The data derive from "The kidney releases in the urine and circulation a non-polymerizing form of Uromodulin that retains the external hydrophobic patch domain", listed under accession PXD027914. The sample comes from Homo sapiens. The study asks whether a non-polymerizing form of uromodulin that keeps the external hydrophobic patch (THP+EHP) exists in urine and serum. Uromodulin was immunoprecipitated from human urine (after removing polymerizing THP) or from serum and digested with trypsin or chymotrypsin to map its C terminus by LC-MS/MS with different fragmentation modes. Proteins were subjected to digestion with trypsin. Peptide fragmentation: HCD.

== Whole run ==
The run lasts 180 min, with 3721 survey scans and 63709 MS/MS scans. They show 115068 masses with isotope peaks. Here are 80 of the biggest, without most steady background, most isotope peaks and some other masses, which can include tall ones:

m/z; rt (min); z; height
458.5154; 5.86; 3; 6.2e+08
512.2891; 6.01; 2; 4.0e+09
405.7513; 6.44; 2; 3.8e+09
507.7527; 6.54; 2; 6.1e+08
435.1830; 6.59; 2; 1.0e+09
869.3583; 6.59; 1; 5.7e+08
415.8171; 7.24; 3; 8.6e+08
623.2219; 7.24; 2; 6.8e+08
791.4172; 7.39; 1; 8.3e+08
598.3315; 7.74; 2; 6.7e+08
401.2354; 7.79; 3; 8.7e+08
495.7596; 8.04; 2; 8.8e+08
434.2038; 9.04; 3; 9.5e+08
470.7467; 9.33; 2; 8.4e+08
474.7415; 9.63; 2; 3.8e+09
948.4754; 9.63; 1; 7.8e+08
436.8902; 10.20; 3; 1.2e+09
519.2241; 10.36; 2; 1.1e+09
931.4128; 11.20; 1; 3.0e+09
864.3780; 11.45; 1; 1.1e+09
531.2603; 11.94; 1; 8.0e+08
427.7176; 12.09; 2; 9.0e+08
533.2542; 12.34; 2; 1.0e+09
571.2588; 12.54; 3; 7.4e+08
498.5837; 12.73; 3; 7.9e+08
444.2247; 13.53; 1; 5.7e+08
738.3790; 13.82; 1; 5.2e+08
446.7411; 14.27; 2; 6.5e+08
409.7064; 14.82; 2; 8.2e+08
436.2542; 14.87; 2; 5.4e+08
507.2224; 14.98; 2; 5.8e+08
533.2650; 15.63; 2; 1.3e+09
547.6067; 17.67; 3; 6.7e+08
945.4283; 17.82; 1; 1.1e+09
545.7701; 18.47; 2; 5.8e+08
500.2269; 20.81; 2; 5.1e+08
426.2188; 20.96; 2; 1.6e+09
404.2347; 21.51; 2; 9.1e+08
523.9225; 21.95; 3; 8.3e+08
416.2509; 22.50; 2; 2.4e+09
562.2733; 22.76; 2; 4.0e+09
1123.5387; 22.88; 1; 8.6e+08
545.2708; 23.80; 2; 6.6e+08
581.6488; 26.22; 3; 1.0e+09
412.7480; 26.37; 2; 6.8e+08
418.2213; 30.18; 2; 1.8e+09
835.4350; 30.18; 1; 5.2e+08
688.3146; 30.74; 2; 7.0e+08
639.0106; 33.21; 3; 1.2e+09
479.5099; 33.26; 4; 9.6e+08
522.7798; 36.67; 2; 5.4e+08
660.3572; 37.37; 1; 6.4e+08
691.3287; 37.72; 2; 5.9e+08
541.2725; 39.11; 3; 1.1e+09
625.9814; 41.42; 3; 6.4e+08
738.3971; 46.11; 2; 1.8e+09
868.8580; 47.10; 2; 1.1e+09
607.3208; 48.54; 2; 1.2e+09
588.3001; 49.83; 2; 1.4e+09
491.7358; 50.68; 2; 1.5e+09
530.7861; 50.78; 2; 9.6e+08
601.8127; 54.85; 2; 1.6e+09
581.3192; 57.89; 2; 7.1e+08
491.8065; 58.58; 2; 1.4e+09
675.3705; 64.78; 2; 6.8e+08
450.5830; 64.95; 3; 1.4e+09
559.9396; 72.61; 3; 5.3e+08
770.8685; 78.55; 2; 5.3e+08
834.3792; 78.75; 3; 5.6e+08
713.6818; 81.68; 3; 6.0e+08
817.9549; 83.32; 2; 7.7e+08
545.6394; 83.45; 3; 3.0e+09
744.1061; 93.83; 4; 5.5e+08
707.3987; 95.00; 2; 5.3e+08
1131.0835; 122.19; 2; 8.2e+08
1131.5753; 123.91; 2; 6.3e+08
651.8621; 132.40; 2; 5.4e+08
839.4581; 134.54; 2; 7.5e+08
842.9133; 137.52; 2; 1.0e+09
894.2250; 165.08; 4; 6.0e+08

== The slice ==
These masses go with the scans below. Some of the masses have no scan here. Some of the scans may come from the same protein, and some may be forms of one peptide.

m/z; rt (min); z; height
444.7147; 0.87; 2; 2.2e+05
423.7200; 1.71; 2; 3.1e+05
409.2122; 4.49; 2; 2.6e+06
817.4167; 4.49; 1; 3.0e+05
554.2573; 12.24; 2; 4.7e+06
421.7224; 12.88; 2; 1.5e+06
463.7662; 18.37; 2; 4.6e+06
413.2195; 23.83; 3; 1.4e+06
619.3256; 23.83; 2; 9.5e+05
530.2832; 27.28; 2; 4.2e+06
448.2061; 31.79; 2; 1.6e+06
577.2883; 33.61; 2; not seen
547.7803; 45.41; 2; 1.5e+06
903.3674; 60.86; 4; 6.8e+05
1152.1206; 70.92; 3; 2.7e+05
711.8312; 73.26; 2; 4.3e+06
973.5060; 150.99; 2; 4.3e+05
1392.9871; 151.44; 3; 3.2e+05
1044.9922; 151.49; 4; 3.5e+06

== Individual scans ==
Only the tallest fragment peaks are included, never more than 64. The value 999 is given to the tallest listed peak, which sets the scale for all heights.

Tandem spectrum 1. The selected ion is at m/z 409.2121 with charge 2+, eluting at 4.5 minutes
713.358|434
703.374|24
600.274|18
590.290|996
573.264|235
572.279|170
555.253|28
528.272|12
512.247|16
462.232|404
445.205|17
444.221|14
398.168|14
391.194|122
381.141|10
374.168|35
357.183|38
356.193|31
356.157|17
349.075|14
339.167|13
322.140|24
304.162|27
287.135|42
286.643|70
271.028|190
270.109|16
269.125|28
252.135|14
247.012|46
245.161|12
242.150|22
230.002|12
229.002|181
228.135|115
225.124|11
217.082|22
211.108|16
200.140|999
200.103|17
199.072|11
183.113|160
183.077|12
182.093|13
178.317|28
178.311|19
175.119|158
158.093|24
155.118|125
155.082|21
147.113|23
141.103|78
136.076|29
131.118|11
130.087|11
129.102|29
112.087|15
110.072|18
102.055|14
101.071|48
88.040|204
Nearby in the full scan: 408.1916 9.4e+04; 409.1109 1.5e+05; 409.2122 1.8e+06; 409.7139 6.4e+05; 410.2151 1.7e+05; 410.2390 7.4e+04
Labelled peaks:
- 101.07: Q immonium
- 102.06: E immonium
- 112.09: R-NH3 immonium
- 158.09: y1-NH3
- 175.12: y1
- 199.07: int. SE-H2O
- 200.10: int. QA
- 200.14: a2
- 211.11: b2-NH3
- 217.08: int. SE
- 228.14: b2
- 242.15: int. IQ
- 286.64: y5-H2O²⁺
- 287.14: y2-NH3
- 304.16: y2
- 339.17: b3-NH3
- 356.19: b3
- 374.17: y3-NH3
- 391.19: y3
- 444.22: y4-H2O
- 445.21: y4-NH3
- 462.23: y4
- 572.28: y5-H2O
- 573.26: y5-NH3
- 590.29: y5
- 703.37: y6
Assignment: NIQASER
Certainty: high, 99%
Lower-ranked matches: none in contention
Protein: Atrial natriuretic peptide receptor 3 (NPR3, P17342)

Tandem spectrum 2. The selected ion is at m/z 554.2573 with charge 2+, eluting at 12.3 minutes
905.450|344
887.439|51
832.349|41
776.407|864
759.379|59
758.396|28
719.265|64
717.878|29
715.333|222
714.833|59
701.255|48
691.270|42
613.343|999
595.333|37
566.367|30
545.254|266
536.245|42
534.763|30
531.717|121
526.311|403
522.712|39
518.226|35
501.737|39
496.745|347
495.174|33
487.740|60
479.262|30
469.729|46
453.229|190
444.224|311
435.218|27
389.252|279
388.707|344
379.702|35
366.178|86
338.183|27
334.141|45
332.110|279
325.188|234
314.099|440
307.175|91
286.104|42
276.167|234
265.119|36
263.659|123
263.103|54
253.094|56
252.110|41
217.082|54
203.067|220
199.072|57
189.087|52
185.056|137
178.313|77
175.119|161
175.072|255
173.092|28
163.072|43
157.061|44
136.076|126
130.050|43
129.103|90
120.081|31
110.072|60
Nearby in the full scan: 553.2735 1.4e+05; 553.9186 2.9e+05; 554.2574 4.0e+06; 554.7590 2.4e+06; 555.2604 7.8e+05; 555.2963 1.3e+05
Labelled peaks:
- 110.07: H immonium
- 136.08: Y immonium
- 175.07: a2
- 175.12: y1
- 185.06: b2-H2O
- 189.09: int. SE-CO
- 199.07: int. SE-H2O
- 203.07: b2
- 217.08: int. SE
- 263.66: y4²⁺
- 276.17: y2
- 307.18: y5²⁺
- 314.10: b3-H2O
- 332.11: b3
- 338.18: int. SHL
- 379.70: y6-H2O²⁺
- 388.71: y6²⁺
- 389.25: y3
- 444.22: y7-H2O²⁺
- 453.23: y7²⁺
- 487.74: y8-H2O²⁺
- 495.17: b4
- 496.75: y8²⁺
- 526.31: y4
- 545.25: p-H2O²⁺
- 595.33: y5-H2O
- 613.34: y5
- 691.27: a6
- 701.26: b6-H2O
- 719.27: b6
- 758.40: y6-H2O
- 759.38: y6-NH3
- 776.41: y6
- 832.35: b7
- 887.44: y7-H2O
- 905.45: y7
Assignment: DSEYSHLTR
Certainty: high, 99%
Lower-ranked matches: none in contention
Protein: Atrial natriuretic peptide receptor 3 (NPR3, P17342)

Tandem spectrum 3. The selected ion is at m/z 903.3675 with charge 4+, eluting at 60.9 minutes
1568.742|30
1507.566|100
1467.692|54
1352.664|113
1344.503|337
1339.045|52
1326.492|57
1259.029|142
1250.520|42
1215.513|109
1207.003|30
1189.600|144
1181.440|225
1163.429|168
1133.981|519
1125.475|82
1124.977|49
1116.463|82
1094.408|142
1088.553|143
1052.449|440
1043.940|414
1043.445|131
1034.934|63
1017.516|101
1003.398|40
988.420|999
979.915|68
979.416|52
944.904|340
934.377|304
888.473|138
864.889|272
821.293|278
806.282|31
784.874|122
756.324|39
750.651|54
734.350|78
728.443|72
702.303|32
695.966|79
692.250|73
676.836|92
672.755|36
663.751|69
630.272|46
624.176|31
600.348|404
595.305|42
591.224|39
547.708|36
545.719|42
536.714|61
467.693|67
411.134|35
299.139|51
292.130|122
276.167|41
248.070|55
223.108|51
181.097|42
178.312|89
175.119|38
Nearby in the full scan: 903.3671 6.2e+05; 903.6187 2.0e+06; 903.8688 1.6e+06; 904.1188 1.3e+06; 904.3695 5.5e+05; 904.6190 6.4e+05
Labelled peaks:
- 175.12: y1
- 248.07: int. C[+57.0215]S
- 276.17: y2
- 292.13: int. YQ
- 411.13: int. C[+57.0215]SY
- 467.69: b7²⁺
- 547.71: b8²⁺
- 591.22: b9²⁺
- 595.31: y10²⁺
- 600.35: y5
- 630.27: y15³⁺
- 663.75: b10-H2O²⁺
- 672.76: b10²⁺
- 676.84: y11²⁺
- 692.25: b5
- 728.44: y6
- 734.35: y12²⁺
- 756.32: y18³⁺
- 784.87: y13²⁺
- 821.29: b6
- 864.89: y14²⁺
- 888.47: y7
- 934.38: b7
- 944.90: y15²⁺
- 979.42: y16-H2O²⁺
- 979.92: y16-NH3²⁺
- 988.42: y16²⁺
- 1017.52: y8
- 1043.45: y17-H2O²⁺
- 1043.94: y17-NH3²⁺
- 1052.45: y17²⁺
- 1088.55: y9
- 1094.41: b8
- 1124.98: y18-H2O²⁺
- 1125.48: y18-NH3²⁺
- 1133.98: y18²⁺
- 1163.43: b9-H2O
- 1181.44: b9
- 1189.60: y10
- 1207.00: y19-NH3²⁺
- 1215.51: y19²⁺
- 1250.52: y20-NH3²⁺
- 1259.03: y20²⁺
- 1326.49: b10-H2O
- 1339.05: y21²⁺
- 1344.50: b10
- 1352.66: y11
- 1467.69: y12
- 1507.57: b11
- 1568.74: y13
Assignment: KC[+57.0215]QC[+57.0215]DELC[+57.0215]SYYQSC[+57.0215]C[+57.0215]TDYTAEC[+57.0215]KPQVTR
Certainty: high, 99%
Lower-ranked matches: none in contention
Protein: Vitronectin (VTN, P04004)

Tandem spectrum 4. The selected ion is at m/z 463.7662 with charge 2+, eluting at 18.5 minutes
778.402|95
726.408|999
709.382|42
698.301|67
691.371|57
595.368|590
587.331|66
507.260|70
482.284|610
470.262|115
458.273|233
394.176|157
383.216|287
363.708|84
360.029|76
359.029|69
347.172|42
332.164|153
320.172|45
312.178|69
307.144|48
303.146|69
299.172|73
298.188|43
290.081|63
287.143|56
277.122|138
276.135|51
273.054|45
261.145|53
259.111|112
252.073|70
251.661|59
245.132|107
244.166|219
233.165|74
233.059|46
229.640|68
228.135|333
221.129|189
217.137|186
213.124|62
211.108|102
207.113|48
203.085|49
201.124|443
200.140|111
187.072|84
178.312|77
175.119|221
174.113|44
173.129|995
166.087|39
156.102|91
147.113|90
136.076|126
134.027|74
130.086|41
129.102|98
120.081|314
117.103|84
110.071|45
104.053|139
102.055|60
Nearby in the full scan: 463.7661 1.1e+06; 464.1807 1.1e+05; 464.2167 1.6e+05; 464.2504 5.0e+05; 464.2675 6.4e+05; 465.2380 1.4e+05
Labelled peaks:
- 104.05: M immonium
- 110.07: H immonium
- 173.13: a2
- 175.12: y1
- 201.12: b2
- 217.14: int. IM-CO
- 245.13: int. IM
- 298.19: y5²⁺
- 312.18: y2
- 332.16: b3
- 363.71: y6²⁺
- 383.22: y3
- 482.28: y4
- 595.37: y5
- 709.38: y6-NH3
- 726.41: y6
Assignment: SIMLVAHR
Certainty: fairly high, 90%
Lower-ranked matches: none in contention
Protein: Atrial natriuretic peptide receptor 3 (NPR3, P17342)

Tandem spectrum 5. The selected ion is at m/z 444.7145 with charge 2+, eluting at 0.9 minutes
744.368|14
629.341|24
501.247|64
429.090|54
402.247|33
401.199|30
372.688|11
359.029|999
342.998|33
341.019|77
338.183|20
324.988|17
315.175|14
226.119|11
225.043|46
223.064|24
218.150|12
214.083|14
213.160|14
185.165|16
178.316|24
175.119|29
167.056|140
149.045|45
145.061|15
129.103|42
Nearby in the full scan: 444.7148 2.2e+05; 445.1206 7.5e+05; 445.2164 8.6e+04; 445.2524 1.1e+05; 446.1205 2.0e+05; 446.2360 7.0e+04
Labelled peaks:
- 145.06: b2
- 175.12: y1
- 315.18: y4²⁺
- 338.18: y2
- 372.69: y5²⁺
- 401.20: y6²⁺
- 501.25: y3
- 629.34: y4
- 744.37: y5
Assignment: SGDKYYR
Certainty: fairly high, 90%
Lower-ranked matches: none in contention
Protein: Vitronectin (VTN, P04004)

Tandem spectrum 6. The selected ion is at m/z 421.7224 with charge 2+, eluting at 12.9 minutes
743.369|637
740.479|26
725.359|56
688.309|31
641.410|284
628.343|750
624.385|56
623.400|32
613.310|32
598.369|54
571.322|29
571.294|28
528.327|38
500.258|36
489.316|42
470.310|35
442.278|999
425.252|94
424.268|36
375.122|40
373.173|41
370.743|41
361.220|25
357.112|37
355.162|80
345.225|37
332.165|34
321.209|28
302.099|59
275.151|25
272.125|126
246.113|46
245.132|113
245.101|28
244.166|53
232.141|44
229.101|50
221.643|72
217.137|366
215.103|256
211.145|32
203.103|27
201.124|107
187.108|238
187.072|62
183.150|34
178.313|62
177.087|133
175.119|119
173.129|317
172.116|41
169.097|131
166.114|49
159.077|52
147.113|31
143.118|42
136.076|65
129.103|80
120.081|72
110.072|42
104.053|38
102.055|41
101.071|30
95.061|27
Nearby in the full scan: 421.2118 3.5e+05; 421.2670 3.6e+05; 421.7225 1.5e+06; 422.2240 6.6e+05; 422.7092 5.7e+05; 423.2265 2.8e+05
Labelled peaks:
- 102.06: E immonium
- 159.08: int. GE-CO
- 175.12: y1
- 183.15: int. PL-CO
- 187.07: int. GE
- 187.11: a2
- 211.15: int. PL
- 215.10: b2
- 221.64: y4²⁺
- 232.14: y2
- 272.13: b3
- 302.10: int. DGE
- 345.23: y3
- 424.27: y4-H2O
- 425.25: y4-NH3
- 442.28: y4
- 571.32: y5
- 628.34: y6
- 725.36: y7-H2O
- 743.37: y7
Assignment: VDGEPLGR
Certainty: high, 99%
Lower-ranked matches: none in contention
Protein: Peptidyl-prolyl cis-trans isomerase A (PPIA, P62937)

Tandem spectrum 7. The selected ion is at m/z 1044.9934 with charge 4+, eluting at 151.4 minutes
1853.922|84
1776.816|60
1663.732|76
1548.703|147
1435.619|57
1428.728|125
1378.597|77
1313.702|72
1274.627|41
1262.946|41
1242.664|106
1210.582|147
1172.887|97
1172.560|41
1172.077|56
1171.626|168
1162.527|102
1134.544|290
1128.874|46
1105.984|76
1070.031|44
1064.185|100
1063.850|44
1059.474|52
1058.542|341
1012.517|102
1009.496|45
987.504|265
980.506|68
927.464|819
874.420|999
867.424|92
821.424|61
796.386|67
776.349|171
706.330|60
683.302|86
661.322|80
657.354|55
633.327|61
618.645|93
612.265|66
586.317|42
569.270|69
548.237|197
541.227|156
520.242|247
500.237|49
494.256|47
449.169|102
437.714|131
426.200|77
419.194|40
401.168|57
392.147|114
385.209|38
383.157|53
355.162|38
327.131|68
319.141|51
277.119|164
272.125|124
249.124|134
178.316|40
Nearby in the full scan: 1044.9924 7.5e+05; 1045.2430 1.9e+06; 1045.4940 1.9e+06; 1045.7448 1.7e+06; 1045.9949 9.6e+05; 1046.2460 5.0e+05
Labelled peaks:
- 249.12: a2
- 272.13: int. DGV
- 277.12: b2
- 327.13: int. PDN
- 385.21: int. DGVL
- 392.15: b3
- 401.17: int. EDGV
- 426.20: int. PDNV
- 437.71: y8²⁺
- 449.17: b4
- 494.26: y9²⁺
- 520.24: a5
- 541.23: int. PDNVD
- 548.24: b5
- 569.27: y5
- 586.32: y11²⁺
- 612.27: int. PDNVDA
- 618.65: y18³⁺
- 633.33: a6
- 657.35: y13²⁺
- 661.32: b6
- 706.33: y6
- 776.35: b7
- 821.42: y16²⁺
- 874.42: y8
- 927.46: y18²⁺
- 987.50: y9
- 1009.50: y29³⁺
- 1012.52: y20²⁺
- 1058.54: y10
- 1063.85: y30³⁺
- 1064.19: y30³⁺ isotope
- 1070.03: y21²⁺
- 1105.98: b20²⁺
- 1134.54: y32³⁺
- 1162.53: b21²⁺
- 1171.63: y11
- 1172.08: y23²⁺
- 1172.89: y33³⁺
- 1210.58: y34³⁺
- 1242.66: y12
- 1313.70: y13
- 1428.73: y14
- 1853.92: y18
Assignment: FEDGVLDPDYPRN[+0.9840]ISDGFDGIPDNVDAALALPAHSYSGR
Certainty: fairly high, 85%
Lower-ranked matches: none in contention
Protein: Vitronectin (VTN, P04004)

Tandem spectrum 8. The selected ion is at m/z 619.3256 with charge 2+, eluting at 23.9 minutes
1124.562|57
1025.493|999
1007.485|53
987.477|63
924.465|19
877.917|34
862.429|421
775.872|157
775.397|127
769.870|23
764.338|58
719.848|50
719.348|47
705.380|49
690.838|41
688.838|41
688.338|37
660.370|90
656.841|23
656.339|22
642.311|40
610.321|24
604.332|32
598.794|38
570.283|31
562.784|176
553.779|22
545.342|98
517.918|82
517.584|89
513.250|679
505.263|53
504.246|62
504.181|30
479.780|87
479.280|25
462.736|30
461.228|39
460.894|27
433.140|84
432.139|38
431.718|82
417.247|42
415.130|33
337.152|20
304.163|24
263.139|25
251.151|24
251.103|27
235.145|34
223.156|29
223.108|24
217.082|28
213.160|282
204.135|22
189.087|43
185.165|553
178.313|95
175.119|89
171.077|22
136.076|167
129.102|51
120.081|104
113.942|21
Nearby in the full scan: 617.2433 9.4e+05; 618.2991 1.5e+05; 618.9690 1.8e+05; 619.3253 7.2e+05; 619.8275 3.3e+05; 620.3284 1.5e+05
Labelled peaks:
- 136.08: Y immonium
- 175.12: y1
- 185.17: a2
- 213.16: b2
- 223.11: int. YS-CO
- 235.15: int. VY-CO
- 251.10: int. YS
- 263.14: int. VY
- 304.16: y2
- 417.25: y3
- 431.72: y7²⁺
- 504.25: y8-H2O²⁺
- 513.25: y8²⁺
- 545.34: y4
- 553.78: y9-H2O²⁺
- 562.78: y9²⁺
- 610.32: p-H2O²⁺
- 660.37: y5
- 775.40: y6
- 862.43: y7
- 1007.49: y8-H2O
- 1025.49: y8
- 1124.56: y9
Assignment: LVYSDDKLER
Certainty: high, 99%
Lower-ranked matches: none in contention
Protein: Atrial natriuretic peptide receptor 3 (NPR3, P17342)

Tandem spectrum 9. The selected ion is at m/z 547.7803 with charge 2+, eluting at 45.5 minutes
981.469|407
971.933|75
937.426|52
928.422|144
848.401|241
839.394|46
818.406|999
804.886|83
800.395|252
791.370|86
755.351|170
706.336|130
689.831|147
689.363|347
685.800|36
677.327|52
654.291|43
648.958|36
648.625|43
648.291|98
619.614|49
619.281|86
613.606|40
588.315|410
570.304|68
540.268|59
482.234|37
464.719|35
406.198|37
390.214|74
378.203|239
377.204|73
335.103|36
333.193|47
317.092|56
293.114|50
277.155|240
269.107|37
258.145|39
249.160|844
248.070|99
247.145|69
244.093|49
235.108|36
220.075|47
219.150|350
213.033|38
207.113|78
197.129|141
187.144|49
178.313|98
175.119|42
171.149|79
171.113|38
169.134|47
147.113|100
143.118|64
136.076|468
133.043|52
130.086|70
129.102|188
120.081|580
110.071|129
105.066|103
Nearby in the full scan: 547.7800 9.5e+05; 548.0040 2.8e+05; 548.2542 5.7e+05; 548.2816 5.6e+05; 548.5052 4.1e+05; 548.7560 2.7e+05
Labelled peaks:
- 129.10: y1-H2O
- 130.09: y1-NH3
- 136.08: Y immonium
- 147.11: y1
- 249.16: a2
- 277.16: b2
- 293.11: int. YE
- 333.19: y2
- 378.20: a3
- 390.21: y3
- 406.20: b3
- 482.23: y8-H2O²⁺
- 570.30: y5-H2O
- 588.32: y5
- 689.36: y6
- 800.40: y7-H2O
- 818.41: y7
- 981.47: y8
Assignment: LYETPTGWK
Certainty: high, 99%
Lower-ranked matches: none in contention
Protein: Phosphoglucomutase-1 (PGM1, P36871)

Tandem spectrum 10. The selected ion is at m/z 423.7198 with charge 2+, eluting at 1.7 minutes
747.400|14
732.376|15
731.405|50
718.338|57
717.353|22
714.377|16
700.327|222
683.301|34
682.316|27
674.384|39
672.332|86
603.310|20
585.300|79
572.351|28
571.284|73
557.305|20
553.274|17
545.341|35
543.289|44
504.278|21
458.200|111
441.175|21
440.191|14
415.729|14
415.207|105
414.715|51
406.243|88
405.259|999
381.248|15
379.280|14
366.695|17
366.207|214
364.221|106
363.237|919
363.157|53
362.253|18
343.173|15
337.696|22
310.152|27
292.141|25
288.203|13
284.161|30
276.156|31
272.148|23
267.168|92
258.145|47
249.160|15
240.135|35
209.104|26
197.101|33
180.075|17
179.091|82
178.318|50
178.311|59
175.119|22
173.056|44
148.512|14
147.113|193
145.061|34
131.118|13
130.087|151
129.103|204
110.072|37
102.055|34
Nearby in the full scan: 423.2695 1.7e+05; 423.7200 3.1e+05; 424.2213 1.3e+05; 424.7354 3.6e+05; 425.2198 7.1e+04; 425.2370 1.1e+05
Labelled peaks:
- 102.06: E immonium
- 129.10: y1-H2O
- 130.09: y1-NH3
- 145.06: a2
- 147.11: y1
- 173.06: b2
- 258.15: y2-H2O
- 276.16: y2
- 337.70: y5²⁺
- 343.17: int. GER
- 366.21: y6²⁺
- 414.72: p-H2O²⁺
- 415.21: p-NH3²⁺
- 440.19: b4-H2O
- 441.18: b4-NH3
- 458.20: b4
- 543.29: a5
- 545.34: y4
- 553.27: b5-H2O
- 571.28: b5
- 672.33: a6
- 674.38: y5
- 682.32: b6-H2O
- 683.30: b6-NH3
- 700.33: b6
- 714.38: y6-NH3
- 731.41: y6
Assignment: N[+0.9840]GERIEK
Certainty: high, 99%
Lower-ranked matches: none in contention
Protein: Beta-2-microglobulin (B2M, P61769)

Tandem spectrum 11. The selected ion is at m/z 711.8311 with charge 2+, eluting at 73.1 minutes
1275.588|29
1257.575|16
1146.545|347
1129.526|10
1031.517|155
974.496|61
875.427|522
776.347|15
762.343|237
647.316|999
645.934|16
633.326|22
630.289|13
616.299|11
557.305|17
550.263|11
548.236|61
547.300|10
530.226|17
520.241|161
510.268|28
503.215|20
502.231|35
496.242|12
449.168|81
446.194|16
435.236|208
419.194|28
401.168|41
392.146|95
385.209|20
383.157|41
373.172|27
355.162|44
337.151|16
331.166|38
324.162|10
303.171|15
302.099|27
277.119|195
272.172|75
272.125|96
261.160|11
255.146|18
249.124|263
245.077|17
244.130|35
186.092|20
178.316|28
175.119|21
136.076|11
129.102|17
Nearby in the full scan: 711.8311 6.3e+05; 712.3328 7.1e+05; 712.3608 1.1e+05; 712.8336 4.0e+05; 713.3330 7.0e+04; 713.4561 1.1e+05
Compared with scan 7, this peptide measures about 2754.30 Da lighter. Recurring here: scan 7's b2, b3, b4, b5 and b7.
Labelled peaks:
- 136.08: Y immonium
- 175.12: y1
- 245.08: int. ED
- 249.12: a2
- 255.15: y2-NH3
- 272.13: int. DGV
- 272.17: y2
- 277.12: b2
- 302.10: int. EDG
- 385.21: int. DGVL
- 392.15: b3
- 401.17: int. EDGV
- 435.24: y3
- 449.17: b4
- 520.24: a5
- 530.23: b5-H2O
- 548.24: b5
- 550.26: y4
- 630.29: y5-NH3
- 647.32: y5
- 762.34: y6
- 776.35: b7
- 875.43: y7
- 974.50: y8
- 1031.52: y9
- 1129.53: y10-NH3
- 1146.55: y10
- 1257.58: y11-H2O
- 1275.59: y11
Assignment: FEDGVLDPDYPR
Certainty: high, 99%
Lower-ranked matches: none in contention
Protein: Vitronectin (VTN, P04004)

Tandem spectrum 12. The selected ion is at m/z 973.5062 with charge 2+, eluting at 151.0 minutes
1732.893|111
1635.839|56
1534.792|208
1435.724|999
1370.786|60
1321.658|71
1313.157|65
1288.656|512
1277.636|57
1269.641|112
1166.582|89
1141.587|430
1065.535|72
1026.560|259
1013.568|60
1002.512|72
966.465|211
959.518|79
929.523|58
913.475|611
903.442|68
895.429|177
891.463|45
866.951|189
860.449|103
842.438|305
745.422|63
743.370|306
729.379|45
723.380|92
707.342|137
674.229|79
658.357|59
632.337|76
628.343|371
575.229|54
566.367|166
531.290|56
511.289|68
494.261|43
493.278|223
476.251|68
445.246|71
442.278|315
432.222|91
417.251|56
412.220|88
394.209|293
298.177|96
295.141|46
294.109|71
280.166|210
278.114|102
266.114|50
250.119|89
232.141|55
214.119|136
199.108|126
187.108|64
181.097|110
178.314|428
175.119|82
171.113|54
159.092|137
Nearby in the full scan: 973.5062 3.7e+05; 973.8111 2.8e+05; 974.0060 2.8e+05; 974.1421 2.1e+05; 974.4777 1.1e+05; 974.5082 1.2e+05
Against scan 6, this peptide measures about 1103.57 Da heavier. Shared peaks include that scan's y1, y2, y4, y6 and y7.
Labelled peaks:
- 171.11: int. AV
- 175.12: y1
- 181.10: int. PT-H2O
- 199.11: int. PT
- 214.12: b2
- 232.14: y2
- 280.17: int. PTV-H2O
- 298.18: int. PTV
- 394.21: b4-H2O
- 412.22: b4
- 442.28: y4
- 445.25: int. PTVF
- 493.28: b5-H2O
- 494.26: b5-NH3
- 511.29: b5
- 628.34: y6
- 658.36: b6
- 707.34: int. PTVFFD
- 743.37: y7
- 842.44: y8
- 866.95: y16²⁺
- 913.48: y9
- 1026.56: y10
- 1141.59: y11
- 1288.66: y12
- 1435.72: y13
- 1534.79: y14
- 1635.84: y15
- 1732.89: y16
Assignment: VNPTVFFDIAVDGEPLGR
Certainty: high, 99%
Lower-ranked matches: none in contention
Protein: Peptidyl-prolyl cis-trans isomerase A (PPIA, P62937)

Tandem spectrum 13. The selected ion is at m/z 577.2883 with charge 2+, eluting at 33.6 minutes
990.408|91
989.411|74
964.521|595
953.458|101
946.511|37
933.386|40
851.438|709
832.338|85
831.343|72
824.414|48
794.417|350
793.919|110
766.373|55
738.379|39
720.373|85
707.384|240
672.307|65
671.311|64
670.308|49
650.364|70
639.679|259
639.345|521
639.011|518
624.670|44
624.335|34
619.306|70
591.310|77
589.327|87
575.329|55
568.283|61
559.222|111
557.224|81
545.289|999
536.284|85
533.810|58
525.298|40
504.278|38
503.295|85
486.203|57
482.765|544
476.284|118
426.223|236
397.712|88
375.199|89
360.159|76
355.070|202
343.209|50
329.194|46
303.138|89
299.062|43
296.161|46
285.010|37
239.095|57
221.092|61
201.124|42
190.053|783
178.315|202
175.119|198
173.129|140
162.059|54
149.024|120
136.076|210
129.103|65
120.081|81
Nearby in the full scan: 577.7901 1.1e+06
Labelled peaks:
- 120.08: F immonium
- 162.06: a1
- 175.12: y1
- 190.05: b1
- 296.16: b3-CH4SO
- 303.14: b2
- 360.16: b3
- 375.20: y3
- 397.71: y7²⁺
- 426.22: y8²⁺
- 482.77: y9²⁺
- 486.20: b5-H2O
- 503.30: y4
- 545.29: p-CH4SO²⁺
- 568.28: p-H2O²⁺
- 650.36: y5
- 707.38: y6
- 794.42: y7
- 851.44: y8
- 946.51: y9-H2O
- 964.52: y9
Assignment: [+42.0106]-M[+15.9949]LGSGFKAER
Certainty: high, 99%
Lower-ranked matches: none in contention
Protein: IST1 homolog (IST1, P53990)

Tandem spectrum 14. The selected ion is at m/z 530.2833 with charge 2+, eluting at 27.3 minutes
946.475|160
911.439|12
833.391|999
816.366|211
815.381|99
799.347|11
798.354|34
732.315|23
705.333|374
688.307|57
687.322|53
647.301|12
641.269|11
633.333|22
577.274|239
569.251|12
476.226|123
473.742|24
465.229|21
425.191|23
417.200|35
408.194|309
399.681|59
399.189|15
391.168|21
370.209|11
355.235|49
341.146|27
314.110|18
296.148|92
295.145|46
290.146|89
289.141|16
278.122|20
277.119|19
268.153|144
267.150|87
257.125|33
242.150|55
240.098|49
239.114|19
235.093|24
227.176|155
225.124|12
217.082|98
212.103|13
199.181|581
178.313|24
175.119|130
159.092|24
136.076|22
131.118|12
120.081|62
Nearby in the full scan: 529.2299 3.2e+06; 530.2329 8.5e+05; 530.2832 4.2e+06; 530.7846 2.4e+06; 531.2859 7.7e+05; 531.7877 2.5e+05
Labelled peaks:
- 159.09: W immonium
- 175.12: y1
- 199.18: a2
- 227.18: b2
- 242.15: int. IQ
- 257.13: int. QQ
- 289.14: y4²⁺
- 290.15: y2
- 355.24: b3
- 370.21: int. IQQ
- 408.19: y6-H2O²⁺
- 417.20: y6²⁺
- 465.23: y7-NH3²⁺
- 473.74: y7²⁺
- 476.23: y3
- 577.27: y4
- 687.32: y5-H2O
- 688.31: y5-NH3
- 705.33: y5
- 815.38: y6-H2O
- 816.37: y6-NH3
- 833.39: y6
- 946.48: y7
Assignment: IIQQTWN[+0.9840]R
Certainty: high, 99%
Lower-ranked matches: none in contention
Protein: Atrial natriuretic peptide receptor 3 (NPR3, P17342)

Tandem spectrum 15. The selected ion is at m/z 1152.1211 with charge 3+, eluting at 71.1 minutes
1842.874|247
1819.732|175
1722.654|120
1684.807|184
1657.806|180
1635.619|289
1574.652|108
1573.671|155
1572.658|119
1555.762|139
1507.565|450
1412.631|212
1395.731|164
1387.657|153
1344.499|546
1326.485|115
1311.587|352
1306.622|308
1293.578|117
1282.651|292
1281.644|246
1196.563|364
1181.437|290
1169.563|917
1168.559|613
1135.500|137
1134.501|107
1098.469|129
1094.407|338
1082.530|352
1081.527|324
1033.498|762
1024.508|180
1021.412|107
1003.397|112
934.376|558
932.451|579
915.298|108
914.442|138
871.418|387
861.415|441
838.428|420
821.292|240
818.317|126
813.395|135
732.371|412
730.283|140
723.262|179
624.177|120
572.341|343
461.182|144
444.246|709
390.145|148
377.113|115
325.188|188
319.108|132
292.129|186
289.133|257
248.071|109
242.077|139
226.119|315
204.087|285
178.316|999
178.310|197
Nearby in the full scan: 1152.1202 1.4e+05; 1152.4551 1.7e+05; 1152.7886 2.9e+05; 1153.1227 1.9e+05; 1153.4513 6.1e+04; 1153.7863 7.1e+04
Relative to scan 3, the neutral mass is about 156.10 Da lighter. Shared peaks include that scan's b6, b7, b8, b9, b10 and b11. Moved by the same mass: that scan's y5 to 444.25 (y4 here), y6 to 572.34 (y5 here), y7 to 732.37 (y6 here), y8 to 861.42 (y7 here), y9 to 932.45 (y8 here).
Labelled peaks:
- 226.12: int. PQ
- 248.07: int. C[+57.0215]S
- 289.13: b2
- 292.13: int. YQ
- 325.19: int. PQV
- 377.11: int. C[+57.0215]TD
- 444.25: y4
- 572.34: y5
- 732.37: y6
- 818.32: b12²⁺
- 821.29: b6
- 861.42: y7
- 914.44: y8-H2O
- 932.45: y8
- 934.38: b7
- 1033.50: y9
- 1094.41: b8
- 1181.44: b9
- 1196.56: y10
- 1293.58: y11-H2O
- 1311.59: y11
- 1326.49: b10-H2O
- 1344.50: b10
- 1412.63: y12
- 1507.57: b11
- 1572.66: y13
- 1573.67: y13 isotope
- 1635.62: b12
- 1722.65: b13
- 1819.73: y15
Assignment: KC[+57.0215]QC[+57.0215]DELC[+57.0215]SYYQSC[+57.0215]C[+57.0215]TDYTAEC[+57.0215]KPQVT
Certainty: high, 99%
Lower-ranked matches: none in contention
Protein: Vitronectin (VTN, P04004)

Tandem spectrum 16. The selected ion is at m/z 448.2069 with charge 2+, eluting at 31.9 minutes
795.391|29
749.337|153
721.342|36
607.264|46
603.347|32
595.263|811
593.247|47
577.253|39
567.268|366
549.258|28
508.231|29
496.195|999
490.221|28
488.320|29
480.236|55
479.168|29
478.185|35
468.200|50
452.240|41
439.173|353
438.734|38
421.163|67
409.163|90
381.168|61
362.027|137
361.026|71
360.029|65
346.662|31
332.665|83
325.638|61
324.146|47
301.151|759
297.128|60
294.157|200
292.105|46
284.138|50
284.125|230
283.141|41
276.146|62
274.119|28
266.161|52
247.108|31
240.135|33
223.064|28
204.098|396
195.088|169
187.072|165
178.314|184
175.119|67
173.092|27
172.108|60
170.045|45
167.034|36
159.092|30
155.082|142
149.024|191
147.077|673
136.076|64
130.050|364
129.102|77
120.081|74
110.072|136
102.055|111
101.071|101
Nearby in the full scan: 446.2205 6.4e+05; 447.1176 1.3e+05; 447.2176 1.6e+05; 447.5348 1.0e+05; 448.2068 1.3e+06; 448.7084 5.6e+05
Labelled peaks:
- 101.07: Q immonium
- 110.07: H immonium
- 130.05: y1-NH3
- 147.08: y1
- 155.08: int. PG
- 159.09: W immonium
- 187.07: y2-NH3
- 195.09: int. HG
- 204.10: y2
- 274.12: a2
- 283.14: y3-H2O
- 284.13: y3-NH3
- 294.16: int. HGV
- 301.15: y3
- 324.15: int. WH
- 346.66: b6²⁺
- 381.17: int. WHG
- 421.16: b3-H2O
- 439.17: b3
- 468.20: a4
- 478.19: b4-H2O
- 480.24: int. WHGV
- 496.20: b4
- 567.27: a5
- 577.25: b5-H2O
- 595.26: b5
- 721.34: a7
- 749.34: b7
Assignment: DWHGVPGQ
Certainty: high, 98%
Lower-ranked matches: none in contention
Protein: Vitronectin (VTN, P04004)

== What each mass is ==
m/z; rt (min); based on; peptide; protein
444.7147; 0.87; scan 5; SGDKYYR; VTN
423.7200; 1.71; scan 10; N[+0.9840]GERIEK; B2M
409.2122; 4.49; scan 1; NIQASER; NPR3
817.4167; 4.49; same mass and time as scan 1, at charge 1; NIQASER; NPR3
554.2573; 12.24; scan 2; DSEYSHLTR; NPR3
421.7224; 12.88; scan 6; VDGEPLGR; PPIA
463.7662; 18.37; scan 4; SIMLVAHR; NPR3
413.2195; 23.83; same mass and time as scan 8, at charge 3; LVYSDDKLER; NPR3
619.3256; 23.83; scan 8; LVYSDDKLER; NPR3
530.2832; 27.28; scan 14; IIQQTWN[+0.9840]R; NPR3
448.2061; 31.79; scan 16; DWHGVPGQ; VTN
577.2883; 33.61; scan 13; [+42.0106]-M[+15.9949]LGSGFKAER; IST1
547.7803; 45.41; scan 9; LYETPTGWK; PGM1
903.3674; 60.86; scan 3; KC[+57.0215]QC[+57.0215]DELC[+57.0215]SYYQSC[+57.0215]C[+57.0215]TDYTAEC[+57.0215]KPQVTR; VTN
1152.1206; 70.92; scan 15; KC[+57.0215]QC[+57.0215]DELC[+57.0215]SYYQSC[+57.0215]C[+57.0215]TDYTAEC[+57.0215]KPQVT; VTN
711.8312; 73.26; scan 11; FEDGVLDPDYPR; VTN
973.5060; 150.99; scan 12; VNPTVFFDIAVDGEPLGR; PPIA
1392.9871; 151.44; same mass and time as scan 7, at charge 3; FEDGVLDPDYPRN[+0.9840]ISDGFDGIPDNVDAALALPAHSYSGR; VTN
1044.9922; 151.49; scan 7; FEDGVLDPDYPRN[+0.9840]ISDGFDGIPDNVDAALALPAHSYSGR; VTN

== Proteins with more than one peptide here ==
- Scans 1, 2, 4, 8 and 14: 5 peptides of Atrial natriuretic peptide receptor 3 (NPR3, P17342). These scans cover residues 168-176, 202-211, 250-256, 269-276 and 388-395 of its 541 residues.
- Scans 3, 5, 7, 11, 15 and 16: 6 peptides of Vitronectin (VTN, P04004). These scans cover residues 37-64, 230-268, 338-345 and 440-446 of its 478 residues.
- Scans 6 and 12: 2 peptides of Peptidyl-prolyl cis-trans isomerase A (PPIA, P62937). These scans cover residues 2-19 of its 165 residues.